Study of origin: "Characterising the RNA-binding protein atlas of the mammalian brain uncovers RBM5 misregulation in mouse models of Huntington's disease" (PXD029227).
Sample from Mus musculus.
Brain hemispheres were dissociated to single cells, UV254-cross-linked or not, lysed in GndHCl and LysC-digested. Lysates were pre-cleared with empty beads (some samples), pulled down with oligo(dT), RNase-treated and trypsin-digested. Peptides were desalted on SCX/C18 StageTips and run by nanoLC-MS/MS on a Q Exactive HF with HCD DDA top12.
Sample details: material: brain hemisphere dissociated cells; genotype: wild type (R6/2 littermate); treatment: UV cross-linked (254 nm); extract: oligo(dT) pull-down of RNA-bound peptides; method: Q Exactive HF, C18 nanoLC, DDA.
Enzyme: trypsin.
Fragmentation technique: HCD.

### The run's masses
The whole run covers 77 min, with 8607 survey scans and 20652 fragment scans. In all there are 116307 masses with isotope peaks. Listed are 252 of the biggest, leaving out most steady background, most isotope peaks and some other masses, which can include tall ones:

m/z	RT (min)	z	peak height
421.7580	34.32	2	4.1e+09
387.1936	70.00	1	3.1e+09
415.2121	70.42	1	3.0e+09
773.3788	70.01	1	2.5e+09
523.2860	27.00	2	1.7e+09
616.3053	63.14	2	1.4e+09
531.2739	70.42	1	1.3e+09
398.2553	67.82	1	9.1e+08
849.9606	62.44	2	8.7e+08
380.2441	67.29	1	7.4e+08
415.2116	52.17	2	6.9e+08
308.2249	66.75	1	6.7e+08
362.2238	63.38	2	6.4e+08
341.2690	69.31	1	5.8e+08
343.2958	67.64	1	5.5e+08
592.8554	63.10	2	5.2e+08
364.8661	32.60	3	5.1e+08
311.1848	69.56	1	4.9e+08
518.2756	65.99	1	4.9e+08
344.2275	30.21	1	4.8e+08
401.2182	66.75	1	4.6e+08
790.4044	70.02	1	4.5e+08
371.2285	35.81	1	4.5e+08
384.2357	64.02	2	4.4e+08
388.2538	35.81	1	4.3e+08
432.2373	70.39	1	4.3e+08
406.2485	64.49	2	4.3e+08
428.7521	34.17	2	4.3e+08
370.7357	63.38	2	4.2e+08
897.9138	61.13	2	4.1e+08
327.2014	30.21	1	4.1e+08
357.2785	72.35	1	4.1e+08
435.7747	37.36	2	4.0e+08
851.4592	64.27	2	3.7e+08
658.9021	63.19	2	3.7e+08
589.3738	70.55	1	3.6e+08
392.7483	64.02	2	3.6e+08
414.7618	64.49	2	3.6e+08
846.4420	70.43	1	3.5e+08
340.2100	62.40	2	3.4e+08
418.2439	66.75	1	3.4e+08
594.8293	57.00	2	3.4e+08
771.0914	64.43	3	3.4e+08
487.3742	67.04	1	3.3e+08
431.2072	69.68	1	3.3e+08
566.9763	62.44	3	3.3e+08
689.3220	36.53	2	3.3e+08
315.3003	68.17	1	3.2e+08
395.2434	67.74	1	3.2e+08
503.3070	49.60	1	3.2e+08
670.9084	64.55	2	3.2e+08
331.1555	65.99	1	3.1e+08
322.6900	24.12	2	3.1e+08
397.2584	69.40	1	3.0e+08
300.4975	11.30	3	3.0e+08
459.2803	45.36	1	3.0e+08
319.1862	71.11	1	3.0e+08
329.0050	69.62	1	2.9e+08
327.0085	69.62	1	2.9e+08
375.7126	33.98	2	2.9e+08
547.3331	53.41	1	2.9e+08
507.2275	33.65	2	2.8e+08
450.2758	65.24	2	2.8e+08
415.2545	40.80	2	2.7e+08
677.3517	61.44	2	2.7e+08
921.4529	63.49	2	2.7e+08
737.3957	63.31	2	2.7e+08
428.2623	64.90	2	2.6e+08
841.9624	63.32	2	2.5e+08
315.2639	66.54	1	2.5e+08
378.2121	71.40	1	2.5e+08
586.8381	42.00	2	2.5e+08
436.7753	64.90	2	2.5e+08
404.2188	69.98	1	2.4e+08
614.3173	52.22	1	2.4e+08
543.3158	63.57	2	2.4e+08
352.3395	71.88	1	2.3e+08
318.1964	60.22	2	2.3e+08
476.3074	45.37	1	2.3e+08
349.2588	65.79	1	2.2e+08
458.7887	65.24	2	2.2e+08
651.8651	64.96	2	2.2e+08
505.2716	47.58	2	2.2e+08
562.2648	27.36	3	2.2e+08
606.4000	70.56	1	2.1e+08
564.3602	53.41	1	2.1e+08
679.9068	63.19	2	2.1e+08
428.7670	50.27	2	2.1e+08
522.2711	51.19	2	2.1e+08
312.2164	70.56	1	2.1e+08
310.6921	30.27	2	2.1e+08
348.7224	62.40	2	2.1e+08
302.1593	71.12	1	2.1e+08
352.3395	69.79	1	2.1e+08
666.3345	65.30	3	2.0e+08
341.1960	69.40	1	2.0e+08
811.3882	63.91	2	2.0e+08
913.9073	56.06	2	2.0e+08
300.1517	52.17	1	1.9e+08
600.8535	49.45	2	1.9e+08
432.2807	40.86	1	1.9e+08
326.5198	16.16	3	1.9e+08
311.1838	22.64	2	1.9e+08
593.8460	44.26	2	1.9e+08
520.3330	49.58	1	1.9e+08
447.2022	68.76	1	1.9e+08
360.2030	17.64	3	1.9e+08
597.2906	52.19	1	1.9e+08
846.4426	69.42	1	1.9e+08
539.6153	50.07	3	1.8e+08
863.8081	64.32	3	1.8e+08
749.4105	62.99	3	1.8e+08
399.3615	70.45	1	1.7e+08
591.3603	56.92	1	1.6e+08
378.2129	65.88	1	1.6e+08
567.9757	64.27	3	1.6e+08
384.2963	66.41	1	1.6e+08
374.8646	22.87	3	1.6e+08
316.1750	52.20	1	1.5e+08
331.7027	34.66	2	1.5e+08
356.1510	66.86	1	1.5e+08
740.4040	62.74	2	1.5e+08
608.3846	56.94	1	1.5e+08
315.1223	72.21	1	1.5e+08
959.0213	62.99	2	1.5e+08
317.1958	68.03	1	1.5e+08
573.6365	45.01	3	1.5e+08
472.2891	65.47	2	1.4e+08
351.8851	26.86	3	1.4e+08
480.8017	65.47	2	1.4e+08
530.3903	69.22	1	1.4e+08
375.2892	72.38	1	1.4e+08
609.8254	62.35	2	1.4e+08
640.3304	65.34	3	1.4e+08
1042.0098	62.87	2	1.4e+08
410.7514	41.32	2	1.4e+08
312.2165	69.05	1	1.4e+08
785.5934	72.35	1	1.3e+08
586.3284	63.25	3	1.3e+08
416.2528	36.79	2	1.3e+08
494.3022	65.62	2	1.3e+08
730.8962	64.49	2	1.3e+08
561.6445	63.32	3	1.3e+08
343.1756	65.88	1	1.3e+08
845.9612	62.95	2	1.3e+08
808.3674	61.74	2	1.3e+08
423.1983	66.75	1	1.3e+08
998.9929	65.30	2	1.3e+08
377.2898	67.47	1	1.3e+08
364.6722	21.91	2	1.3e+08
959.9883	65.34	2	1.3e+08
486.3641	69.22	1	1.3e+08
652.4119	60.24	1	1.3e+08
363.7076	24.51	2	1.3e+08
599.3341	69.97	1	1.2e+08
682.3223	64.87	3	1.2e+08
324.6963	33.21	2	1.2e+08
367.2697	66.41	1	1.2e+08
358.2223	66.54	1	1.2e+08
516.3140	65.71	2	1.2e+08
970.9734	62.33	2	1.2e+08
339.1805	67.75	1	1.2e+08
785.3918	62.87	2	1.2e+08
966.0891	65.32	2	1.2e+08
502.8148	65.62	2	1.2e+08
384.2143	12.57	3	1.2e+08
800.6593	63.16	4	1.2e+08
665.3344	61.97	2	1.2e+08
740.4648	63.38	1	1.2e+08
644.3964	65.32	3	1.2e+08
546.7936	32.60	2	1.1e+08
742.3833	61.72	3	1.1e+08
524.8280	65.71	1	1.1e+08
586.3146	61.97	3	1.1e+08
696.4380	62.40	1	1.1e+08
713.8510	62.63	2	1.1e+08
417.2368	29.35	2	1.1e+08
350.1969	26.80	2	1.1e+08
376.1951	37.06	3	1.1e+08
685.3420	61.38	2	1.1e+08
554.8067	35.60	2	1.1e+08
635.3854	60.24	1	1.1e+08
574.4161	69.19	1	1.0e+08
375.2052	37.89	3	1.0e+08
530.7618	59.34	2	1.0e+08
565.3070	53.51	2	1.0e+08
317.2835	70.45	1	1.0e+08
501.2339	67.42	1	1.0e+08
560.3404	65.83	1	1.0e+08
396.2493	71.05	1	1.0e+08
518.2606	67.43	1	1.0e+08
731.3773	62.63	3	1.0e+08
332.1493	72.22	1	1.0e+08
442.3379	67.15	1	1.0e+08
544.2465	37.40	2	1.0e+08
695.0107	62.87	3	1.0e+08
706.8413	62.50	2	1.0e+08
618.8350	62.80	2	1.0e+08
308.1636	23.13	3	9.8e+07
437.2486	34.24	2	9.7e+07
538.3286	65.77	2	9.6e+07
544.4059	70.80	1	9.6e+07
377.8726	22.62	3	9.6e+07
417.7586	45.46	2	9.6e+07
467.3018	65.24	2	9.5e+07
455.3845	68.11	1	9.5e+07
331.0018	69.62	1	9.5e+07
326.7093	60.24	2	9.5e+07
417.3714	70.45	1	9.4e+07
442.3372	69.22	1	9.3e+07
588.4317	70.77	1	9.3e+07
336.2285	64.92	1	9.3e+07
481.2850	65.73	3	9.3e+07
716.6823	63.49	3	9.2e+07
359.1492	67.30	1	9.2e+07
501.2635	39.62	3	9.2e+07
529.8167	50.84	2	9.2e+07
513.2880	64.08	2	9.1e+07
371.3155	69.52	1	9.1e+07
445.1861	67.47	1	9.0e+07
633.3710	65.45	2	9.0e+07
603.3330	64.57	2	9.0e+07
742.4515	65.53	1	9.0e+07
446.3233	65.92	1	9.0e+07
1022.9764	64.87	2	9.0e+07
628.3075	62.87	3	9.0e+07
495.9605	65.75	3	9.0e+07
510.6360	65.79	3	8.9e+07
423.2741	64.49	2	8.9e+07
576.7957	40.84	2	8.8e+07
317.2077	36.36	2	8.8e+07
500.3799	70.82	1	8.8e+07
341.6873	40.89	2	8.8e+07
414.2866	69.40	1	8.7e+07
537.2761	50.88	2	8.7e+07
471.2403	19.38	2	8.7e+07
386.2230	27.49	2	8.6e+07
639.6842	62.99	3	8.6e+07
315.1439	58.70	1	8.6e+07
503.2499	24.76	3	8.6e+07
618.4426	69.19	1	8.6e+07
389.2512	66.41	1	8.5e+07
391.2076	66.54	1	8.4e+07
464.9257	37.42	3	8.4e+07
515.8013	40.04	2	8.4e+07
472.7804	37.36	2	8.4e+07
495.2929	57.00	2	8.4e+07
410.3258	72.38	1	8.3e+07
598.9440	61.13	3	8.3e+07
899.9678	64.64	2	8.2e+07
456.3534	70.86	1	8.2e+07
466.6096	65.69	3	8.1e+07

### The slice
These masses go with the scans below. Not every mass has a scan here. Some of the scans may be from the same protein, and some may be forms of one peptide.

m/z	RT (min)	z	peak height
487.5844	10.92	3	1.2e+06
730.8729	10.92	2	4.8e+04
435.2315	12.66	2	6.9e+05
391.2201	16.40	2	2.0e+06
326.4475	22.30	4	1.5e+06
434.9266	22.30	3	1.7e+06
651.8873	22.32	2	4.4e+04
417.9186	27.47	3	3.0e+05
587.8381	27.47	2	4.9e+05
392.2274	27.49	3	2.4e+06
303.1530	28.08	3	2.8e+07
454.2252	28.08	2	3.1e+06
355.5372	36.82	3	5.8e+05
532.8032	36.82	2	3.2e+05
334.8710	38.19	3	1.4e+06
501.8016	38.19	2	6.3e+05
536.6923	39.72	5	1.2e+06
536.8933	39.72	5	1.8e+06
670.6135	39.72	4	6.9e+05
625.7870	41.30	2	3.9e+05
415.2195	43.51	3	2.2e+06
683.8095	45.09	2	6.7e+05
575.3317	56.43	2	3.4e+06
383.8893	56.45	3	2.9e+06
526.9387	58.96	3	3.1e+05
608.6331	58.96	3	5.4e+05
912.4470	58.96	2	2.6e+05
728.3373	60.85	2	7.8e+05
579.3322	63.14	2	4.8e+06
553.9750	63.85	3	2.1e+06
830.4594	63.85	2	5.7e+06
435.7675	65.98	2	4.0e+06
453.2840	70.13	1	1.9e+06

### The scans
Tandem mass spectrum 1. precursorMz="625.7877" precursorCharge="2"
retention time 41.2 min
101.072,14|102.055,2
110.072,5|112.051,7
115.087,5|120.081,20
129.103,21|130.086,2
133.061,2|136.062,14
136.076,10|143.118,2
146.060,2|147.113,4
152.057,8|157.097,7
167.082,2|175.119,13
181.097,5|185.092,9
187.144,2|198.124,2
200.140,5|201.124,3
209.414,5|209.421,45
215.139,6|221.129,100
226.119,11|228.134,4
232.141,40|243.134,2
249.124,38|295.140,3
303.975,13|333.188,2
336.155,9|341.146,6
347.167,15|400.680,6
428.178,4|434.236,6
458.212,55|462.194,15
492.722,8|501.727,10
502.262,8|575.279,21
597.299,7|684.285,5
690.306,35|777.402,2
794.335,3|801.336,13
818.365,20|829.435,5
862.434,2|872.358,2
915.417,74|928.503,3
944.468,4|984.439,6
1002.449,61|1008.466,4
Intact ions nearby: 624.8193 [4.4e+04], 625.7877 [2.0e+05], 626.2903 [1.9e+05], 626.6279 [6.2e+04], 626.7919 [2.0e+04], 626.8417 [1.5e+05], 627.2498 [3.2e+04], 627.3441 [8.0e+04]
Peak identities: y1 +R = 175.119 | y2 +G = 232.141 | y3 +D = 347.167 | y4 +D = 462.194 | y5 +L = 575.279 | y6 +D = 690.306 | y7 +Q = 818.365 | y8 +P = 915.417 | y8 2+ = 458.212 | y9 +S = 1002.449 | y9 2+ = 501.727 | b2 +TF = 249.124 | b3 +S = 336.155 | y7-NH3 = 801.336 | y7-H2O 2+ = 400.680 | y9-H2O = 984.439 | y9-H2O 2+ = 492.722 | a2 = 221.129 | internal SP-CO = 157.097 | internal SP-H2O = 167.082 | internal SP = 185.092 | internal PQ-CO = 198.124 | internal PQ = 226.119 | internal PQD = 341.146 | internal SPQD = 428.178 | internal PQDLDD = 684.285 | imm(Q) = 101.072 | imm(F) = 120.081
Call: TFSPQDLDDGR - 0.99
Probable second peptide in the scan: KLLM(ox)M(ox)AGIDDC(cam)YTSAR/3 at m/z 626.29, with y3 = 333.188 | y4 = 434.236 | y5 = 597.299 | b7 = 777.402 | y7 = 872.358

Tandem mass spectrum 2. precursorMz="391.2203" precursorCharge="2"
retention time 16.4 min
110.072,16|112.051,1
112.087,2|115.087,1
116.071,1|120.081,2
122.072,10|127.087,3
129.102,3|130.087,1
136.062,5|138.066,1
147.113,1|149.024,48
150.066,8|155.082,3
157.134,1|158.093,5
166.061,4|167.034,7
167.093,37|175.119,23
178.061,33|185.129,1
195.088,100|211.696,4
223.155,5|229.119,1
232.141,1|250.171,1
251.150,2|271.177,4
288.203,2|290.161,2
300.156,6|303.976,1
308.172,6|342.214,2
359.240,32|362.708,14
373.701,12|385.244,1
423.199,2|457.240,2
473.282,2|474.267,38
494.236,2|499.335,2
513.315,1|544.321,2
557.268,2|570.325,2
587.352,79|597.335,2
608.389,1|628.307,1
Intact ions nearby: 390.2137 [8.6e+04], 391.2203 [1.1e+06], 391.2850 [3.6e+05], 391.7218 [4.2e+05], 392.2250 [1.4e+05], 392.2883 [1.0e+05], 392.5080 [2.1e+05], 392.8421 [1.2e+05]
Peak identities: y1 +R = 175.119 | y2 +L = 288.203 | y3 +A = 359.240 | y4 +D = 474.267 | y5 +I = 587.352 | y6 2+ +H = 362.708 | b2 +GH = 195.088 | b3 +I = 308.172 | b4 +D = 423.199 | b5 +A = 494.236 | y1-NH3 = 158.093 | y2-NH3 = 271.177 | y3-NH3 = 342.214 | y4-NH3 = 457.240 | y5-NH3 = 570.325 | b3-H2O = 290.161 | a2 = 167.093 | internal AL-CO = 157.134 | internal AL = 185.129 | internal HI-CO = 223.155 | internal ID = 229.119 | internal HI = 251.150 | internal IDA = 300.156 | imm(H) = 110.072 | imm(R-NH3) = 112.087
Call: GHIDALR - 0.99

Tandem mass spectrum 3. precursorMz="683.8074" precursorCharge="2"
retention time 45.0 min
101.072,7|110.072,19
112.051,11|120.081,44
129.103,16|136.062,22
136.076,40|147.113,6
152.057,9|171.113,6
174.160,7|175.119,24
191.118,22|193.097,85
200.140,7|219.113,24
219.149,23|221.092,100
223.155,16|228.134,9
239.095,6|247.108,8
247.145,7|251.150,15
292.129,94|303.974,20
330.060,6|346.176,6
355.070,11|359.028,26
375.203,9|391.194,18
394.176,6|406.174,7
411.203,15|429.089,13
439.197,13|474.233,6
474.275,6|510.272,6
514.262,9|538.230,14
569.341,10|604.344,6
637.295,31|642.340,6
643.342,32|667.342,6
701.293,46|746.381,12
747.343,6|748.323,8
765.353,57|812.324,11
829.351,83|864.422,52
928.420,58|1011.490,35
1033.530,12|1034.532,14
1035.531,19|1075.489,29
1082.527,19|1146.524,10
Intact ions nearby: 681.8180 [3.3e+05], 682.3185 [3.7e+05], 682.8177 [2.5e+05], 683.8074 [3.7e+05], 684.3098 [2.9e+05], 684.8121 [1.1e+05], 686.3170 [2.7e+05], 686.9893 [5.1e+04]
Peak identities: y1 +R = 175.119 | y3 +SE = 391.194 | y4 +M(ox) = 538.230 | y5 +Y = 701.293 | y6 +Q = 829.351 | y7 +V = 928.420 | y8 +F = 1075.489 | y9 +A = 1146.524 | b2 +GY = 221.092 | b3 +A = 292.129 | b4 +F = 439.197 | y4-CH4SO = 474.233 | y5-CH4SO = 637.295 | y6-CH4SO = 765.353 | y6-NH3 = 812.324 | y6-H2O 2+ = 406.174 | y7-CH4SO = 864.422 | y8-CH4SO = 1011.490 | y9-CH4SO = 1082.527 | a2 = 193.097 | a4 = 411.203 | internal AF-CO = 191.118 | internal VQ-CO = 200.140 | internal AF = 219.113 | internal FV-CO = 219.149 | internal VQ = 228.134 | internal FV = 247.145 | internal FVQ = 375.203 | imm(Q) = 101.072 | imm(F) = 120.081 | imm(Y) = 136.076
Call: GYAFVQYM(ox)SER - 0.99

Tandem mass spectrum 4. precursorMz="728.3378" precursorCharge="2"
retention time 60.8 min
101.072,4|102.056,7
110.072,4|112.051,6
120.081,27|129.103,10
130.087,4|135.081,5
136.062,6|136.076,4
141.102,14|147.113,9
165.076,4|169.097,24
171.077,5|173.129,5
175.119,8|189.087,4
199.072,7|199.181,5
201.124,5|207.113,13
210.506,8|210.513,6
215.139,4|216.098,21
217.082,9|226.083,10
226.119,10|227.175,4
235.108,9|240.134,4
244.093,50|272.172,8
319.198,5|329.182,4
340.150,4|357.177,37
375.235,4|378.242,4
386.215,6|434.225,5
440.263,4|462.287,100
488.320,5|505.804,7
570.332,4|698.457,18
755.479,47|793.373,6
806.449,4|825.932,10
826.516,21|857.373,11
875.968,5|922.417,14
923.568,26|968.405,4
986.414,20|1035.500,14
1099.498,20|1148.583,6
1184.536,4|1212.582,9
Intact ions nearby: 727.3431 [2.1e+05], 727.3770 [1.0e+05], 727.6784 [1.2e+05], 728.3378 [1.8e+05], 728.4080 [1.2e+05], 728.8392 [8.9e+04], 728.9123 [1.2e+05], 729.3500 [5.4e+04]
Peak identities: y1 +K = 147.113 | y3 +TA = 319.198 | y4 +D = 434.225 | y7 +EFM(ox) = 857.373 | y8 +E = 986.414 | y9 +L = 1099.498 | y10 +L = 1212.582 | b2 +NE = 244.093 | b3 +L = 357.177 | y1-H2O = 129.103 | y1-NH3 = 130.087 | y2-NH3 = 201.124 | y7-CH4SO = 793.373 | y8-CH4SO = 922.417 | y8-H2O = 968.405 | y9-CH4SO = 1035.500 | y10-CH4SO = 1148.583 | b2-H2O = 226.083 | b3-NH3 = 340.150 | a2 = 216.098 | a3 = 329.182 | imm(E) = 102.056 | imm(F) = 120.081
Call: NELLEEFM(ox)DTAK - 0.99

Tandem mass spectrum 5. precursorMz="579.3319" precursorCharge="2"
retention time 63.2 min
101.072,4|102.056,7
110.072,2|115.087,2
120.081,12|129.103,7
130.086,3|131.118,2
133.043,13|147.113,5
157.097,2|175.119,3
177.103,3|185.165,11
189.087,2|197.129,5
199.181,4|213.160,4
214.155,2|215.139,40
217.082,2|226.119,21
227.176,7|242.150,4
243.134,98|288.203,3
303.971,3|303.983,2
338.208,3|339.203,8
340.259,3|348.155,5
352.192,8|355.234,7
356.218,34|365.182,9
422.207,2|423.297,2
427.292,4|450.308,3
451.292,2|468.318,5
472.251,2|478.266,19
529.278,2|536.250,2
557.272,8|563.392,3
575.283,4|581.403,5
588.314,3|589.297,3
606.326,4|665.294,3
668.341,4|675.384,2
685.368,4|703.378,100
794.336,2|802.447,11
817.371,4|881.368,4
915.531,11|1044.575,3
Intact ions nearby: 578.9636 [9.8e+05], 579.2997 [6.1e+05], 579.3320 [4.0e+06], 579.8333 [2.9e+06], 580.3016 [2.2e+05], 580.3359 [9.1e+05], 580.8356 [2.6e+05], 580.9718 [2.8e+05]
Peak identities: y1 +K = 147.113 | y2 +W(diox) = 365.182 | y3 +I = 478.266 | y4 +Q = 606.326 | y5 +P = 703.378 | y5 2+ = 352.192 | y6 +V = 802.447 | y7 +L = 915.531 | y8 +E = 1044.575 | b2 +LE = 243.134 | b3 +L = 356.218 | y1-H2O = 129.103 | y1-NH3 = 130.086 | y2-NH3 = 348.155 | y4-H2O = 588.314 | y4-NH3 = 589.297 | b3-H2O = 338.208 | a2 = 215.139 | internal LV-CO = 185.165 | internal VP = 197.129 | internal LV = 213.160 | internal QI-CO = 214.155 | internal PQ = 226.119 | internal QI = 242.150 | internal PQI = 339.203 | internal PQIW(diox) = 557.272 | imm(Q) = 101.072 | imm(E) = 102.056
Call: LELVPQIW(diox)K - 0.90

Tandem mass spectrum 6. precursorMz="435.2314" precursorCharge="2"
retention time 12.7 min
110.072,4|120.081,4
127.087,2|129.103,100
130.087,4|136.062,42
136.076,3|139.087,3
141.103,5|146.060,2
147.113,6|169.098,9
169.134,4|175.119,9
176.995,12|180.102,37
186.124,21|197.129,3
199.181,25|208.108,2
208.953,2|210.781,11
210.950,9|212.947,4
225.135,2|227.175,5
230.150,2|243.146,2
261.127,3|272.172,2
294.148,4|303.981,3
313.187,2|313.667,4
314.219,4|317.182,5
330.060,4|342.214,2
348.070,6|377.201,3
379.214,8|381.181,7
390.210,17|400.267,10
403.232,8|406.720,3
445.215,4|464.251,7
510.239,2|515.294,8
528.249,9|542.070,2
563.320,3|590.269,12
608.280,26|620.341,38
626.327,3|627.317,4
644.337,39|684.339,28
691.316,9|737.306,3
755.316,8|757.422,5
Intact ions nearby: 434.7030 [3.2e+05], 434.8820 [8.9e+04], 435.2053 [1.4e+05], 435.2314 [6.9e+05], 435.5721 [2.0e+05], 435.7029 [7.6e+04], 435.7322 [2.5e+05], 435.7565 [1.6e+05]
Peak identities: y1 +K = 147.113 | y2 +M(ox) = 294.148 | y3 +S = 381.181 | y4 +F = 528.249 | y5 +V = 627.317 | y6 +G = 684.339 | y7 2+ +K = 406.720 | b2 +GK = 186.124 | b3 +G = 243.146 | b4 +V = 342.214 | y1-H2O = 129.103 | y1-NH3 = 130.087 | y2-CH4SO = 230.150 | y3-CH4SO = 317.182 | y4-CH4SO = 464.251 | y4-H2O = 510.239 | y5-CH4SO = 563.320 | y6-CH4SO = 620.341 | b2-NH3 = 169.098 | b3-H2O = 225.135 | a4 = 314.219 | precursor-CH4SO 2+ = 403.232 | imm(F) = 120.081
Call: GKGVFSM(ox)K - 0.99
Probable second peptide in the scan: LIEDKPR/2 at m/z 435.76, with y1 = 175.119 | b2 = 227.175 | y2 = 272.172 | y3 = 400.267 | y4 = 515.294 | y5 = 644.337 | y6 = 757.422

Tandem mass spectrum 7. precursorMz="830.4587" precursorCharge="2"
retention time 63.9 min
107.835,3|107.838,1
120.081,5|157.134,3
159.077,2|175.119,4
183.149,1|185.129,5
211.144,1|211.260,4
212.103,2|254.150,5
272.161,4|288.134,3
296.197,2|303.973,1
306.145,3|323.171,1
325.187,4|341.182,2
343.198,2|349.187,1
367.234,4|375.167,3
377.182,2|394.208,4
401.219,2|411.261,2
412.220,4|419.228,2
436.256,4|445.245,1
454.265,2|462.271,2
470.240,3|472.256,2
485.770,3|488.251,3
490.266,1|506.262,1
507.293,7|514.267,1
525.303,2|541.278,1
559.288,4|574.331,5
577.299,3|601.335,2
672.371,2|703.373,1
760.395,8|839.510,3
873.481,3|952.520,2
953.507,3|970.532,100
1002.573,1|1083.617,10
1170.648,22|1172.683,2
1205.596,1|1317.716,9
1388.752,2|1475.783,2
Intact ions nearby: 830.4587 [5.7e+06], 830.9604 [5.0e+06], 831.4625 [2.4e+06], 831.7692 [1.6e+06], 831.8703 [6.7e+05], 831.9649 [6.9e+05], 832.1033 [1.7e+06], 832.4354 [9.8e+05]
Peak identities: y1 +R = 175.119 | y5 = 574.331 | y6 +E = 703.373 | y7 +G = 760.395 | y8 +I = 873.481 | y9 +P = 970.532 | y9 2+ = 485.770 | y10 +L = 1083.617 | y11 +S = 1170.648 | y12 +F = 1317.716 | y13 +A = 1388.752 | y14 +S = 1475.783 | b2 +LA = 185.129 | b3 +S = 272.161 | b4 +A = 343.198 | b5 +F = 490.266 | b6 +S = 577.299 | y9-H2O = 952.520 | y9-NH3 = 953.507 | b3-H2O = 254.150 | b4-H2O = 325.187 | b5-H2O = 472.256 | b6-H2O = 559.288 | b7-H2O = 672.371 | a2 = 157.134 | a5 = 462.271 | internal AS = 159.077 | internal LP-CO = 183.149 | internal LP = 211.144 | internal SAF-H2O = 288.134 | internal SAF = 306.145 | internal ASAF = 377.182 | internal SLPI = 411.261 | internal AFSL = 419.228 | internal FSLP = 445.245 | imm(F) = 120.081
Call: LASAFSLPIGESLAQR - 0.99

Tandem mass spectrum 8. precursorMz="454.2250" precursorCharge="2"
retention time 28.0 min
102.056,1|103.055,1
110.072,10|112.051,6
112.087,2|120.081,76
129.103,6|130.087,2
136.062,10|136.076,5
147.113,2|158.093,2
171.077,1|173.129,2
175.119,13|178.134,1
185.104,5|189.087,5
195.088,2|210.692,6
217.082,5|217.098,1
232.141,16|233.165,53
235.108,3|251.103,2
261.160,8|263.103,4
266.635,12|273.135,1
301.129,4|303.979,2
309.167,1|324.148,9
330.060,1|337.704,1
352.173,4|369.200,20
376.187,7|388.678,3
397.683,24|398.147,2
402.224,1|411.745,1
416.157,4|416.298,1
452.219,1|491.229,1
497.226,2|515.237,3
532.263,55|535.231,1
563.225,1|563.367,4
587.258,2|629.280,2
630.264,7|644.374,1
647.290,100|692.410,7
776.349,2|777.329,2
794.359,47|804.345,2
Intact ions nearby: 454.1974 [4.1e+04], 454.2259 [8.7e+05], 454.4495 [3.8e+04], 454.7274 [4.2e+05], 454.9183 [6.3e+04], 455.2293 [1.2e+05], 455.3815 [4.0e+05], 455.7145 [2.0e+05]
Peak identities: y1 +R = 175.119 | y2 +G = 232.141 | y3 +H = 369.200 | y4 +Y = 532.263 | y4 2+ = 266.635 | y5 +D = 647.290 | y5 2+ = 324.148 | y6 +F = 794.359 | y6 2+ = 397.683 | b2 +LF = 261.160 | b3 +D = 376.187 | y1-NH3 = 158.093 | y3-NH3 = 352.173 | y4-NH3 = 515.237 | y5-H2O = 629.280 | y5-NH3 = 630.264 | y6-H2O = 776.349 | y6-NH3 = 777.329 | y6-H2O 2+ = 388.678 | a2 = 233.165 | internal HG = 195.088 | internal FD-CO = 235.108 | internal FD = 263.103 | internal YH-CO = 273.135 | internal YH = 301.129 | internal DYH = 416.157 | internal FDYH = 563.225 | imm(H) = 110.072 | imm(R-NH3) = 112.087 | imm(F) = 120.081 | imm(Y) = 136.076
Call: LFDYHGR - 0.99

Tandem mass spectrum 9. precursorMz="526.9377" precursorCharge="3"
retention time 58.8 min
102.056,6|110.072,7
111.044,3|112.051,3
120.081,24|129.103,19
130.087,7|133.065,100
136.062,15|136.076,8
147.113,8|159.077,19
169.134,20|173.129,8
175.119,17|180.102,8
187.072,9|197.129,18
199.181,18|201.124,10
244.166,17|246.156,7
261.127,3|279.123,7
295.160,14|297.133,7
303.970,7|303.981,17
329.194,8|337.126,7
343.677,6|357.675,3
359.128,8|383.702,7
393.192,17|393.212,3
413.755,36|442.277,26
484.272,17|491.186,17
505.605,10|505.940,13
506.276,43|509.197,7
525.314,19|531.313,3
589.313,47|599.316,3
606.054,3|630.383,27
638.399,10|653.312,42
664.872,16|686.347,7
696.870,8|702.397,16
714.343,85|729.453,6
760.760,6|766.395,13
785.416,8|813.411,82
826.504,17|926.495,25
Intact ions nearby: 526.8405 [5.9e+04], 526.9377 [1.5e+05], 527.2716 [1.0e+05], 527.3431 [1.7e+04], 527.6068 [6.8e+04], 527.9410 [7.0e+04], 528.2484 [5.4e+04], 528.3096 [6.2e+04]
Peak identities: y1 +R = 175.119 | y2 +A = 246.156 | y3 +M(ox) = 393.192 | y4 +L = 506.276 | y5 +M(ox) = 653.312 | y6 +L = 766.395 | y6 2+ = 383.702 | y11 2+ = 696.870 | b2 +DA = 187.072 | b6 = 714.343 | b6 2+ = 357.675 | b7 +V = 813.411 | b8 +L = 926.495 | y3-CH4SO = 329.194 | y4-CH4SO = 442.277 | y5-CH4SO = 589.313 | y6-CH4SO = 702.397 | y11-CH4SO 2+ = 664.872 | a2 = 159.077 | a6 = 686.347 | a7 = 785.416 | precursor-CH4SO 3+ = 505.605 | imm(E) = 102.056 | precursor-CH4SO 3+ M+1 = 505.940
Call: DALREEVLM(ox)LM(ox)AR - 0.99

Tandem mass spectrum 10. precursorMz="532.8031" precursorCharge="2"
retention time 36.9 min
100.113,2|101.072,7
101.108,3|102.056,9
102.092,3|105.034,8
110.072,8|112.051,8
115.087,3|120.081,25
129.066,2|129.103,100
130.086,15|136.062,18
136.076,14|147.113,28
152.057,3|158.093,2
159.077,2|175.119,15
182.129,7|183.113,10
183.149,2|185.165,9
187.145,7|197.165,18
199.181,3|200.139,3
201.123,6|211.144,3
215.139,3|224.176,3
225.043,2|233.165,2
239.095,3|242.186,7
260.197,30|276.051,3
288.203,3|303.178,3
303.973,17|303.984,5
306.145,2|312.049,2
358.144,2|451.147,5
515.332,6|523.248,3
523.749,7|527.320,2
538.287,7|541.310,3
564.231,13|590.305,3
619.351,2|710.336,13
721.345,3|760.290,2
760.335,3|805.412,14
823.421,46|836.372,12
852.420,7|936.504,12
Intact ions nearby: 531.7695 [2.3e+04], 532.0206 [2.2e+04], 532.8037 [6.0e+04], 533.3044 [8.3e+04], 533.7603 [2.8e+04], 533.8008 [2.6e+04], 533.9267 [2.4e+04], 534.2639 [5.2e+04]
Peak identities: y1 +K = 147.113 | y2 +I = 260.197 | y4 +YD = 538.287 | y6 +GD = 710.336 | y7 +L = 823.421 | y8 +I = 936.504 | b2 +KI = 242.186 | b5 +LGD = 527.320 | b7 +YD = 805.412 | y1-H2O = 129.103 | y1-NH3 = 130.086 | b2-H2O = 224.176 | a1 = 101.108 | internal GDYD = 451.147 | imm(Y) = 136.076
Call: KILGDYDIK - 0.99

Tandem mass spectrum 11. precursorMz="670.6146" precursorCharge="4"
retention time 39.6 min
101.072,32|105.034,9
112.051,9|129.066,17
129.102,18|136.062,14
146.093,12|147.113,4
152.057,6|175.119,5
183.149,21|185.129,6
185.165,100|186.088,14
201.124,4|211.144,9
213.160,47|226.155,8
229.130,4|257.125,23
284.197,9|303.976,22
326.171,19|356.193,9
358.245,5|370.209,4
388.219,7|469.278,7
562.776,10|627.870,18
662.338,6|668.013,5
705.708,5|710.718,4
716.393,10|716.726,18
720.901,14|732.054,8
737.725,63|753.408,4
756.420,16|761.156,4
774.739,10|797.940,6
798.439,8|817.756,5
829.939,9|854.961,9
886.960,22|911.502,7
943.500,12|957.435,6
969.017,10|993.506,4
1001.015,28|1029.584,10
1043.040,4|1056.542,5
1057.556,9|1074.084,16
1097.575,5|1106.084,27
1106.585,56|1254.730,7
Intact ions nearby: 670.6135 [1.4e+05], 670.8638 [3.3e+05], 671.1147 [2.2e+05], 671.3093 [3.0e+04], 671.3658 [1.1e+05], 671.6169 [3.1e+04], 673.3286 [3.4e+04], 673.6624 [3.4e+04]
Peak identities: y1 +K = 147.113 | y4 +PGS = 388.219 | y9 = 1029.584 | y11 +PK = 1254.730 | y11 2+ = 627.870 | y13 2+ +GE = 720.901 | y14 2+ +A = 756.420 | y15 2+ +M(ox) = 829.939 | y16 2+ +N = 886.960 | y17 2+ +I = 943.500 | y18 2+ +D = 1001.015 | y19 2+ +L = 1057.556 | y20 2+ +P = 1106.084 | y20 3+ = 737.725 | b2 +VI = 213.160 | b3 +A = 284.197 | b5 +GQ = 469.278 | y1-H2O = 129.102 | y4-H2O = 370.209 | y15-CH4SO 2+ = 797.940 | y16-CH4SO 2+ = 854.961 | y17-CH4SO 2+ = 911.502 | y18-CH4SO 2+ = 969.017 | y20-CH4SO 2+ = 1074.084 | y20-NH3 2+ = 1097.575 | a2 = 185.165 | internal AG = 129.066 | internal PL-CO = 183.149 | internal IA = 185.129 | internal GQ = 186.088 | internal PL = 211.144 | internal PK = 226.155 | internal AGQ = 257.125 | internal PLD = 326.171 | imm(Q) = 101.072 | y15-CH4SO 2+ M+1 = 798.439 | y20 2+ M+1 = 1106.585
Call: VIAGQPLDINM(ox)AGEPKPYRPKPGSK - 0.99

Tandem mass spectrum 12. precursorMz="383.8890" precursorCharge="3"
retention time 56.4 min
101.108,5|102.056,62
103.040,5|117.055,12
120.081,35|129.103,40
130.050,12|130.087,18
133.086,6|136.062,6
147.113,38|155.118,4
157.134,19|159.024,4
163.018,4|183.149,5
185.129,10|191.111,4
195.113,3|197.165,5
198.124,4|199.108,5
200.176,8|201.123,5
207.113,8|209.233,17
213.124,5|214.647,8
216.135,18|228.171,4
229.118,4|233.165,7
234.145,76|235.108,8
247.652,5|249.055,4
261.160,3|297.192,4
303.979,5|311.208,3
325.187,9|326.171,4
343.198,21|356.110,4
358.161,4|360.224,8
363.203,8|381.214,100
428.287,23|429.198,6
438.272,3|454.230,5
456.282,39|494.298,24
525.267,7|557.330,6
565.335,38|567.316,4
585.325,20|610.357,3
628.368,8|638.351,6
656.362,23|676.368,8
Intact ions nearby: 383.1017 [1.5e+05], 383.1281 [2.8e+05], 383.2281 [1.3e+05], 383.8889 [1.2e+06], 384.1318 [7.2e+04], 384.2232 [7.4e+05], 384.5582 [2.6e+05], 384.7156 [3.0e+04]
Peak identities: y1 +K = 147.113 | y2 +S = 234.145 | y3 +F = 381.214 | y3 2+ = 191.111 | y4 +I = 494.298 | y4 2+ = 247.652 | y5 +A = 565.335 | b2 +KV = 228.171 | b3 +D = 343.198 | b4 +I = 456.282 | b5 +E = 585.325 | b6 +A = 656.362 | y1-H2O = 129.103 | y1-NH3 = 130.087 | y2-H2O = 216.135 | y3-H2O = 363.203 | y6-H2O = 676.368 | b3-H2O = 325.187 | b3-NH3 = 326.171 | b4-H2O = 438.272 | b5-H2O = 567.316 | b6-H2O = 638.351 | a1 = 101.108 | a2 = 200.176 | a4 = 428.287 | a5 = 557.330 | a6 = 628.368 | internal AI-CO = 157.134 | internal AI = 185.129 | internal DI-CO = 201.123 | internal FS-CO = 207.113 | internal DI = 229.118 | internal IF-CO = 233.165 | internal FS = 235.108 | internal IF = 261.160 | internal DIE = 358.161 | internal DIEA = 429.198 | imm(E) = 102.056 | imm(F) = 120.081
Call: KVDIEAIFSK - 0.99

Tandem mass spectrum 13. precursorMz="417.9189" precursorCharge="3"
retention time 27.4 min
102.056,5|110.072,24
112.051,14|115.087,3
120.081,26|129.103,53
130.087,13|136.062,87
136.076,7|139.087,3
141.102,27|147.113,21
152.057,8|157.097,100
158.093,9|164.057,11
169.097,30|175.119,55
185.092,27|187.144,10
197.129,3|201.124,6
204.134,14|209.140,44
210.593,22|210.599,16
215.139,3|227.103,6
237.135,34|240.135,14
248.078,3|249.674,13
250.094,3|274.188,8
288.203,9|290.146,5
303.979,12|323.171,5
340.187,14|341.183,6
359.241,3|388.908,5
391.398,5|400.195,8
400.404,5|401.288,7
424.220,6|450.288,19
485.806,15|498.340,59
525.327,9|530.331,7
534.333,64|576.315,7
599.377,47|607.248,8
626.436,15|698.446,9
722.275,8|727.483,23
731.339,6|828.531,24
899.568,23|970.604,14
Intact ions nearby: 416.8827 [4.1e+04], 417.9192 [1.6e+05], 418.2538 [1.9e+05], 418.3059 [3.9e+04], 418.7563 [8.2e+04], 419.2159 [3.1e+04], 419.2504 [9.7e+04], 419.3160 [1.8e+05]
Peak identities: y1 +R = 175.119 | y2 +L = 288.203 | y3 +L = 401.288 | y4 +P = 498.340 | y4 2+ = 249.674 | y5 +K = 626.436 | y6 +T = 727.483 | y7 +T = 828.531 | y8 +A = 899.568 | y8 2+ = 450.288 | y9 +A = 970.604 | y9 2+ = 485.806 | y10 2+ +P = 534.333 | y11 3+ +P = 388.908 | b2 +SP = 185.092 | b5 +PAA = 424.220 | y1-NH3 = 158.093 | y10-H2O 2+ = 525.327 | a2 = 157.097 | internal PA-CO = 141.102 | internal PA = 169.097 | internal PAA = 240.135 | internal PAAT = 341.183
Call: SPPAATTKPLLR - 0.99

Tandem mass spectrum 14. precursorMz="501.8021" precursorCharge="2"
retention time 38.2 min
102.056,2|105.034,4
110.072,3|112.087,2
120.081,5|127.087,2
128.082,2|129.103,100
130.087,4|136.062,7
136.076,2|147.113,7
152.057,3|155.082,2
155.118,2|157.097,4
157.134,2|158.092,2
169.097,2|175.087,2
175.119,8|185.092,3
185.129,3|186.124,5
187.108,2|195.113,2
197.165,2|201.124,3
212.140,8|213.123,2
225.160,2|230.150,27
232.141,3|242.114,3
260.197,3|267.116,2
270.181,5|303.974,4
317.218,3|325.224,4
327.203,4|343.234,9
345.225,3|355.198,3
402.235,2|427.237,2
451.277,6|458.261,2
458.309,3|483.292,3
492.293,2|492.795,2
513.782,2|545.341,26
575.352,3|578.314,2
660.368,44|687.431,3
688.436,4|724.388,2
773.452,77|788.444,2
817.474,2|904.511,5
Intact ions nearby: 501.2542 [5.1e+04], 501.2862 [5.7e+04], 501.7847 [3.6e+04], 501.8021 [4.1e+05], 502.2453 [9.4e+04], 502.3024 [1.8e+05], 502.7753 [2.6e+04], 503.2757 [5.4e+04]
Peak identities: y1 +R = 175.119 | y2 +G = 232.141 | y3 +L = 345.225 | y4 +L = 458.309 | y5 +S = 545.341 | y6 +D = 660.368 | y7 +I = 773.452 | y8 2+ +K = 451.277 | b2 +TK = 230.150 | b3 +I = 343.234 | b4 +D = 458.261 | y1-NH3 = 158.092 | b2-H2O = 212.140 | b2-NH3 = 213.123 | b3-H2O = 325.224 | precursor-H2O 2+ = 492.795 | internal SL = 201.124 | imm(R-NH3) = 112.087
Call: TKIDSLLGR - 0.99

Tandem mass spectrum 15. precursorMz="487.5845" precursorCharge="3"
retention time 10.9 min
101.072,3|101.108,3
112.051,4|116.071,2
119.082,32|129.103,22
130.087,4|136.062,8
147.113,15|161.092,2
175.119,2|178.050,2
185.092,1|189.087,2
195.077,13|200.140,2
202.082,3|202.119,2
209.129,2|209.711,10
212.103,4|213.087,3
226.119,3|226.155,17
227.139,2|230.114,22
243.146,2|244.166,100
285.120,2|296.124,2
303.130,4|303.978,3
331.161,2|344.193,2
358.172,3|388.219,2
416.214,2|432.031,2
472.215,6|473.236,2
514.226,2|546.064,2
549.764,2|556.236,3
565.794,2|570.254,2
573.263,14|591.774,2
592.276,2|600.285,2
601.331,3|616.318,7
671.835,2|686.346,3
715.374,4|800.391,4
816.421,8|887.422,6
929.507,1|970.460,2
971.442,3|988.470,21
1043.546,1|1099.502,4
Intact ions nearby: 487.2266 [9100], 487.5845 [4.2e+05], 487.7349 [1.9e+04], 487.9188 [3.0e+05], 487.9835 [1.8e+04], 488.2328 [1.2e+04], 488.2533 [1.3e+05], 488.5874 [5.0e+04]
Peak identities: y1 +K = 147.113 | y2 +P = 244.166 | y4 +ND = 473.236 | y5 +K = 601.331 | y6 +N = 715.374 | y7 +T = 816.421 | y8 +I = 929.507 | y9 +N = 1043.546 | y10 2+ +S = 565.794 | y11 2+ +T = 616.318 | b2 +TQ = 230.114 | b3 +T = 331.161 | y1-H2O = 129.103 | y1-NH3 = 130.087 | y2-H2O = 226.155 | y2-NH3 = 227.139 | y12-NH3 2+ = 671.835 | b2-H2O = 212.103 | b2-NH3 = 213.087 | b5-H2O = 514.226 | b11-H2O 2+ = 600.285 | a2 = 202.119 | internal TS-CO = 161.092 | internal TS = 189.087 | internal SN = 202.082 | internal NK = 243.146 | internal TSN-H2O = 285.120 | internal TSN = 303.130 | internal TNK = 344.193 | internal KND = 358.172 | internal TSNI = 416.214 | internal NKND = 472.215 | imm(Q) = 101.072 | imm(K) = 101.108
Call: TQTSNITNKNDPK - 0.99

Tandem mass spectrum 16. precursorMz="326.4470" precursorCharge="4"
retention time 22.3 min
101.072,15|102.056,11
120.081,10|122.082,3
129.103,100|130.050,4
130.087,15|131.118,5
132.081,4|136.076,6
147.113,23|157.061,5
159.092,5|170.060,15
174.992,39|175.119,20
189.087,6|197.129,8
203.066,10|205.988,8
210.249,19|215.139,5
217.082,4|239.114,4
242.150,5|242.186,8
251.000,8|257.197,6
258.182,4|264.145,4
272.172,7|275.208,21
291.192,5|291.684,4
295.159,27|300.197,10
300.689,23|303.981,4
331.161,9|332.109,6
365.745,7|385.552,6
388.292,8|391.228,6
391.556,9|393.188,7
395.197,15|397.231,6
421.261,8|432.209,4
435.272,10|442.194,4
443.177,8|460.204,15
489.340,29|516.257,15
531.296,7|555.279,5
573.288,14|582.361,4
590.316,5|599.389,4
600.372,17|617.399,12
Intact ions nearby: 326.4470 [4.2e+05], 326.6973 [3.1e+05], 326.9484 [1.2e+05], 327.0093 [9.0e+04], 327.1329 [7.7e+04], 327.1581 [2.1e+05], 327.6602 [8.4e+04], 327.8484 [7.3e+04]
Peak identities: y1 +K = 147.113 | y2 +K = 275.208 | y3 +I = 388.292 | y4 +T = 489.340 | y5 +Q = 617.399 | y6 2+ +L = 365.745 | y9 2+ +SDE = 531.296 | y10 3+ +K = 397.231 | b2 +LK = 242.186 | b5 +SDE = 573.288 | y1-H2O = 129.103 | y1-NH3 = 130.087 | y2-H2O = 257.197 | y2-NH3 = 258.182 | y5-H2O = 599.389 | y5-NH3 = 600.372 | y5-H2O 2+ = 300.197 | y5-NH3 2+ = 300.689 | y7-H2O 2+ = 421.261 | b5-H2O = 555.279 | internal KSD = 331.161 | internal SDE = 332.109 | internal KSDE = 460.204 | imm(Q) = 101.072 | imm(E) = 102.056
Call: LKSDELQTIKK - 0.99

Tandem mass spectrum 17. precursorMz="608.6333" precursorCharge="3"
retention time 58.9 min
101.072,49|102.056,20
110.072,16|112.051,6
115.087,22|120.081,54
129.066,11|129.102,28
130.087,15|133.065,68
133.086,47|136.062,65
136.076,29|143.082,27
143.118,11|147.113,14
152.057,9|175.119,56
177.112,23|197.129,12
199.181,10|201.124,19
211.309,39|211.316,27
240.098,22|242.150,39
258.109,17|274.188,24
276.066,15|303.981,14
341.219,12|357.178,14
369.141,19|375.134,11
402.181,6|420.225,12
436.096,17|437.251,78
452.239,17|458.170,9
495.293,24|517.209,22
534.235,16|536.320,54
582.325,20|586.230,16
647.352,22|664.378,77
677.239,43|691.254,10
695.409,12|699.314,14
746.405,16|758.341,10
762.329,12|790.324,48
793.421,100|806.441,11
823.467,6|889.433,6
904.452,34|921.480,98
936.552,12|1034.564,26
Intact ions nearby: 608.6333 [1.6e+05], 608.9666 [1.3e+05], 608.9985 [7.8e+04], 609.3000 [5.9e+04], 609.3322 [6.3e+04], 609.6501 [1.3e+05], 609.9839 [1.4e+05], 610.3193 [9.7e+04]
Peak identities: y1 +R = 175.119 | y2 +V = 274.188 | y3 +Y = 437.251 | y4 +V = 536.320 | y5 +Q = 664.378 | y6 +E = 793.421 | y7 +Q = 921.480 | y8 +L = 1034.564 | b2 +AA = 143.082 | b3 +V = 242.150 | b4 +C(cam) = 402.181 | b5 +D = 517.209 | b6 +C(cam) = 677.239 | b7 +I = 790.324 | y3-NH3 = 420.225 | y5-NH3 = 647.352 | y7-NH3 = 904.452 | y7-H2O 2+ = 452.239 | a2 = 115.087 | a7 = 762.329 | internal QE-H2O = 240.098 | internal QE = 258.109 | internal C(cam)D = 276.066 | internal EQV = 357.178 | internal VC(cam)D = 375.134 | internal C(cam)DC(cam) = 436.096 | imm(Q) = 101.072 | imm(E) = 102.056 | imm(Y) = 136.076
Call: AAVC(cam)DC(cam)ILQEQVYVR - 0.99

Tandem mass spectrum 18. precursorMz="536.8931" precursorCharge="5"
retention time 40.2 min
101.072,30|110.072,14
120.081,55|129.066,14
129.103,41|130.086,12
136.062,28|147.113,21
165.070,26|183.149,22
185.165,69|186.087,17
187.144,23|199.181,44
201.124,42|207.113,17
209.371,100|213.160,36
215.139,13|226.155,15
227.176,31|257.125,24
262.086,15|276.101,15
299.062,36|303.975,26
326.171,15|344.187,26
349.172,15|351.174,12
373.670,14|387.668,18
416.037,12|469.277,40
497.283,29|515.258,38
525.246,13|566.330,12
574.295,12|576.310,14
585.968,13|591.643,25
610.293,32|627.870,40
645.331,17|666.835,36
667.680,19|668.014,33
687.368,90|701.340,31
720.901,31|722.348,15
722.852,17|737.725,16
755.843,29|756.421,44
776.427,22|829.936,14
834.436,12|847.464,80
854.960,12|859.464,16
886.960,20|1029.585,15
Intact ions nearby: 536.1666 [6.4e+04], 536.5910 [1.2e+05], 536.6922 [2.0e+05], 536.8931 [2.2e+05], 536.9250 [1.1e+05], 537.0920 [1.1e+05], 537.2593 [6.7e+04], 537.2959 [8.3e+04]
Peak identities: y1 +K = 147.113 | y9 = 1029.585 | y11 2+ +PK = 627.870 | y13 2+ +GE = 720.901 | y14 2+ +A = 756.421 | y15 2+ +M(ox) = 829.936 | y16 2+ +N = 886.960 | y16 3+ = 591.643 | y18 3+ +DI = 667.680 | y20 3+ +PL = 737.725 | b2 +VI = 213.160 | b5 +AGQ = 469.277 | b6 +P = 566.330 | y1-H2O = 129.103 | y1-NH3 = 130.086 | y16-CH4SO 2+ = 854.960 | b8-H2O = 776.427 | a2 = 185.165 | internal AGQ = 257.125 | internal M(ox)AG = 276.101 | internal PLD = 326.171 | imm(Q) = 101.072 | y18 3+ M+1 = 668.014
Call: VIAGQPLDINM(ox)AGEPKPYRPKPGSK picked at isotope +1 - 0.90

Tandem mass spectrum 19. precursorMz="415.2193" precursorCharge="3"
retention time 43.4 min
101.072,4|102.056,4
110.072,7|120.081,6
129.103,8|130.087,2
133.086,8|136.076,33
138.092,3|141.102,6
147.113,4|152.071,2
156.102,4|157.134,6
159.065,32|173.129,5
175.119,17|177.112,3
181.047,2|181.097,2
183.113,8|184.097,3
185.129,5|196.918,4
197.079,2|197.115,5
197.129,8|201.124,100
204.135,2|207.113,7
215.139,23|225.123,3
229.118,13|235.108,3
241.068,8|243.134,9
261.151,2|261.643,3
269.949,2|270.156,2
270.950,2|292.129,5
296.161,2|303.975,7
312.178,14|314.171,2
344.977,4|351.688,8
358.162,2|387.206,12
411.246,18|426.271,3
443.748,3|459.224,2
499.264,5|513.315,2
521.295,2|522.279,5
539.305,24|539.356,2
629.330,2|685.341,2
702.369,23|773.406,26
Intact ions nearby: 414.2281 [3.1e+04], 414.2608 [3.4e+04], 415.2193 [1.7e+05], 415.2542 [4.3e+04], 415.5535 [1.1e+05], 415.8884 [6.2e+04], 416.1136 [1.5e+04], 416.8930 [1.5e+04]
Peak identities: y1 +R = 175.119 | y2 +H = 312.178 | y3 +V = 411.246 | y4 +Q = 539.305 | y4 2+ = 270.156 | y5 +Y = 702.369 | y5 2+ = 351.688 | y6 +A = 773.406 | y6 2+ = 387.206 | y7 2+ +L = 443.748 | b2 +DL = 229.118 | b3 +E = 358.162 | y4-H2O = 521.295 | y4-NH3 = 522.279 | y4-NH3 2+ = 261.643 | y5-NH3 = 685.341 | y8-H2O 2+ = 499.264 | a2 = 201.124 | internal LA-CO = 157.134 | internal LA = 185.129 | internal AY-CO = 207.113 | internal LE-CO = 215.139 | internal LE-H2O = 225.123 | internal AY = 235.108 | internal LE = 243.134 | internal YQ = 292.129 | internal ELA-H2O = 296.161 | internal ELA = 314.171 | imm(Q) = 101.072 | imm(E) = 102.056 | imm(H) = 110.072 | imm(Y) = 136.076
Call: DLELAYQVHR - 0.99

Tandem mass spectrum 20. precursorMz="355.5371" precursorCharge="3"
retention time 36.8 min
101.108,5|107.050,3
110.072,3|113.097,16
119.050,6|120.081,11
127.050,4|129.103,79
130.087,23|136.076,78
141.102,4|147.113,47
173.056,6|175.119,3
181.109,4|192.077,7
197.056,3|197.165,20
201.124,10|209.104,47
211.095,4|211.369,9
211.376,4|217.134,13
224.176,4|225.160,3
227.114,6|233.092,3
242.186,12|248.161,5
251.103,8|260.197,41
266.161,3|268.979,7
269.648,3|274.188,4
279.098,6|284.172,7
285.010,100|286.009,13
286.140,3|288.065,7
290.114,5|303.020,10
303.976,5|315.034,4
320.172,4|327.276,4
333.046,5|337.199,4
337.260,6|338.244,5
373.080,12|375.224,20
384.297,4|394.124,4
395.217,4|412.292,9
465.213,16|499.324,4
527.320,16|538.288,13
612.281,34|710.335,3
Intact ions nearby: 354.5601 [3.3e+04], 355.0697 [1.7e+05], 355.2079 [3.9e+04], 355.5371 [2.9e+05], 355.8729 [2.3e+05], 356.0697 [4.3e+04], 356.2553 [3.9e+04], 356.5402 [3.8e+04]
The same neutral mass as scan 10, in a different charge state and at about the same time. Shared peaks include that scan's b2, b5, y1, y2, y4 and y6.
Peak identities: y1 +K = 147.113 | y2 +I = 260.197 | y3 +D = 375.224 | y4 +Y = 538.288 | y4 2+ = 269.648 | y6 +GD = 710.335 | b2 +KI = 242.186 | b4 +LG = 412.292 | b5 +D = 527.320 | y1-H2O = 129.103 | y1-NH3 = 130.087 | b2-H2O = 224.176 | b2-NH3 = 225.160 | b3-H2O = 337.260 | b3-NH3 = 338.244 | a1 = 101.108 | a3 = 327.276 | a4 = 384.297 | a5 = 499.324 | internal LGD = 286.140 | internal DYD = 394.124 | imm(Y) = 136.076
Call: KILGDYDIK - 0.99

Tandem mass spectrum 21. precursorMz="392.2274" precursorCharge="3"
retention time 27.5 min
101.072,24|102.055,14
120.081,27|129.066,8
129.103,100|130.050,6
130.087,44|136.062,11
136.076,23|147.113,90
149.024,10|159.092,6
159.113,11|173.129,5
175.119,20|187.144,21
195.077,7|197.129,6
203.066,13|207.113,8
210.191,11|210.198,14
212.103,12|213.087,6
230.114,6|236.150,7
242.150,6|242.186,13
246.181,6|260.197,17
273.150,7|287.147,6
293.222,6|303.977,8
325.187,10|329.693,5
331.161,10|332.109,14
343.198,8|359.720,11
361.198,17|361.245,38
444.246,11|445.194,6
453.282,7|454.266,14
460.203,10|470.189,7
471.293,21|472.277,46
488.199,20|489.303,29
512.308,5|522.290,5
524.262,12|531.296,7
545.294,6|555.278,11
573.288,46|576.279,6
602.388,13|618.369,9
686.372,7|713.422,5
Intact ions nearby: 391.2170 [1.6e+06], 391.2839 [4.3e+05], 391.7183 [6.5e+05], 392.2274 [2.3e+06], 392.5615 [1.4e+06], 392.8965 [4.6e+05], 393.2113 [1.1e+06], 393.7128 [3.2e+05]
Against scan 16, the neutral mass is about 128.10 Da lighter. The peaks in common include scan 16's b2, b5 and y1. Shifted by that mass: scan 16's y3 to 260.197 (y2 here), y4 to 361.245 (y3 here), y5 to 489.303 (y4 here).
Peak identities: y1 +K = 147.113 | y2 +I = 260.197 | y3 +T = 361.245 | y4 +Q = 489.303 | y5 +L = 602.388 | y9 2+ = 531.296 | b2 +LK = 242.186 | b4 +SD = 444.246 | b5 +E = 573.288 | b5 2+ = 287.147 | b6 +L = 686.372 | y1-H2O = 129.103 | y1-NH3 = 130.087 | y4-H2O = 471.293 | y4-NH3 = 472.277 | y4-H2O 2+ = 236.150 | y6-H2O = 713.422 | y9-H2O 2+ = 522.290 | b5-H2O = 555.278 | a5 = 545.294 | internal SD = 203.066 | internal QT-H2O = 212.103 | internal QT = 230.114 | internal LQ = 242.150 | internal LQT-H2O = 325.187 | internal KSD = 331.161 | internal SDE = 332.109 | internal LQT = 343.198 | internal SDEL = 445.194 | internal KSDE = 460.203 | imm(Q) = 101.072 | imm(E) = 102.055
Call: LKSDELQTIK - 0.99

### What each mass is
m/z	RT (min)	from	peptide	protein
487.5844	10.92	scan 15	TQTSNITNKNDPK	Ralyl
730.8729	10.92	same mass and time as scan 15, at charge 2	TQTSNITNKNDPK	Ralyl
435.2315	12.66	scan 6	GKGVFSM(ox)K	Ralyl
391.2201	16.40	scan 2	GHIDALR	Mrps30
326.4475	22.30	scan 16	LKSDELQTIKK	Ralyl
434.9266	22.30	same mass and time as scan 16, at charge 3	LKSDELQTIKK	Ralyl
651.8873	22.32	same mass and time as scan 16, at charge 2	LKSDELQTIKK	Ralyl
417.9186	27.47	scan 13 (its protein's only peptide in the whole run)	SPPAATTKPLLR	Paqr9 (rests on one peptide)
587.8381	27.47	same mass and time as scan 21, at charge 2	LKSDELQTIK	Ralyl
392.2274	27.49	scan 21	LKSDELQTIK	Ralyl
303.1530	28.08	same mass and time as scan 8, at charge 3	LFDYHGR	Ralyl
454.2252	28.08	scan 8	LFDYHGR	Ralyl
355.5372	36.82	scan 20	KILGDYDIK	Syn2
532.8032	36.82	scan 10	KILGDYDIK	Syn2
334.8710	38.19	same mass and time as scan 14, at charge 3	TKIDSLLGR	Ralyl
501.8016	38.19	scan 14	TKIDSLLGR	Ralyl
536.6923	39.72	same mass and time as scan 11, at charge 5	VIAGQPLDINM(ox)AGEPKPYRPKPGSK	Ralyl
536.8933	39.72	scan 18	VIAGQPLDINM(ox)AGEPKPYRPKPGSK picked at isotope +1	Ralyl
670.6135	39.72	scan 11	VIAGQPLDINM(ox)AGEPKPYRPKPGSK	Ralyl
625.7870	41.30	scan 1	TFSPQDLDDGR	Ptcd3
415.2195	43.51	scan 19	DLELAYQVHR	Ptcd3
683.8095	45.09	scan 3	GYAFVQYM(ox)SER	Ralyl
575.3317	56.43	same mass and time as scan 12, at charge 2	KVDIEAIFSK	Ralyl
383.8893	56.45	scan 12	KVDIEAIFSK	Ralyl
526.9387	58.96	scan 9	DALREEVLM(ox)LM(ox)AR	Ptcd3
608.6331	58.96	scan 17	AAVC(cam)DC(cam)ILQEQVYVR	Mrps30
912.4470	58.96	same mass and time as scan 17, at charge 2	AAVC(cam)DC(cam)ILQEQVYVR	Mrps30
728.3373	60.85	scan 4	NELLEEFM(ox)DTAK	Ptcd3
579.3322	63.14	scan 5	LELVPQIW(diox)K	Ptcd3
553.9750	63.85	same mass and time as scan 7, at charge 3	LASAFSLPIGESLAQR	Ptcd3
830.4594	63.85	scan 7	LASAFSLPIGESLAQR	Ptcd3
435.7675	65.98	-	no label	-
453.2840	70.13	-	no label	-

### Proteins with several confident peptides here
- Scans 1, 4, 5, 7, 9 and 19: 6 peptides of Small ribosomal subunit protein mS39 (Ptcd3, Q14C51). These scans cover residues 404-414, 428-437, 506-514, 525-537, 608-619 and 633-648 of its 685 residues.
- Scans 2 and 17: 2 peptides of Large ribosomal subunit protein mL65 (Mrps30, Q9D0G0). These scans cover residues 138-152 and 218-224 of its 442 residues.
- Scans 3, 6, 8, 11, 12, 14, 15, 16, 18 and 21: 9 peptides of RNA-binding Raly-like protein (Ralyl, Q8BTF8). These scans cover residues 5-17, 35-44, 56-66, 79-103, 139-145, 169-176, 193-203 and 210-218 of its 293 residues.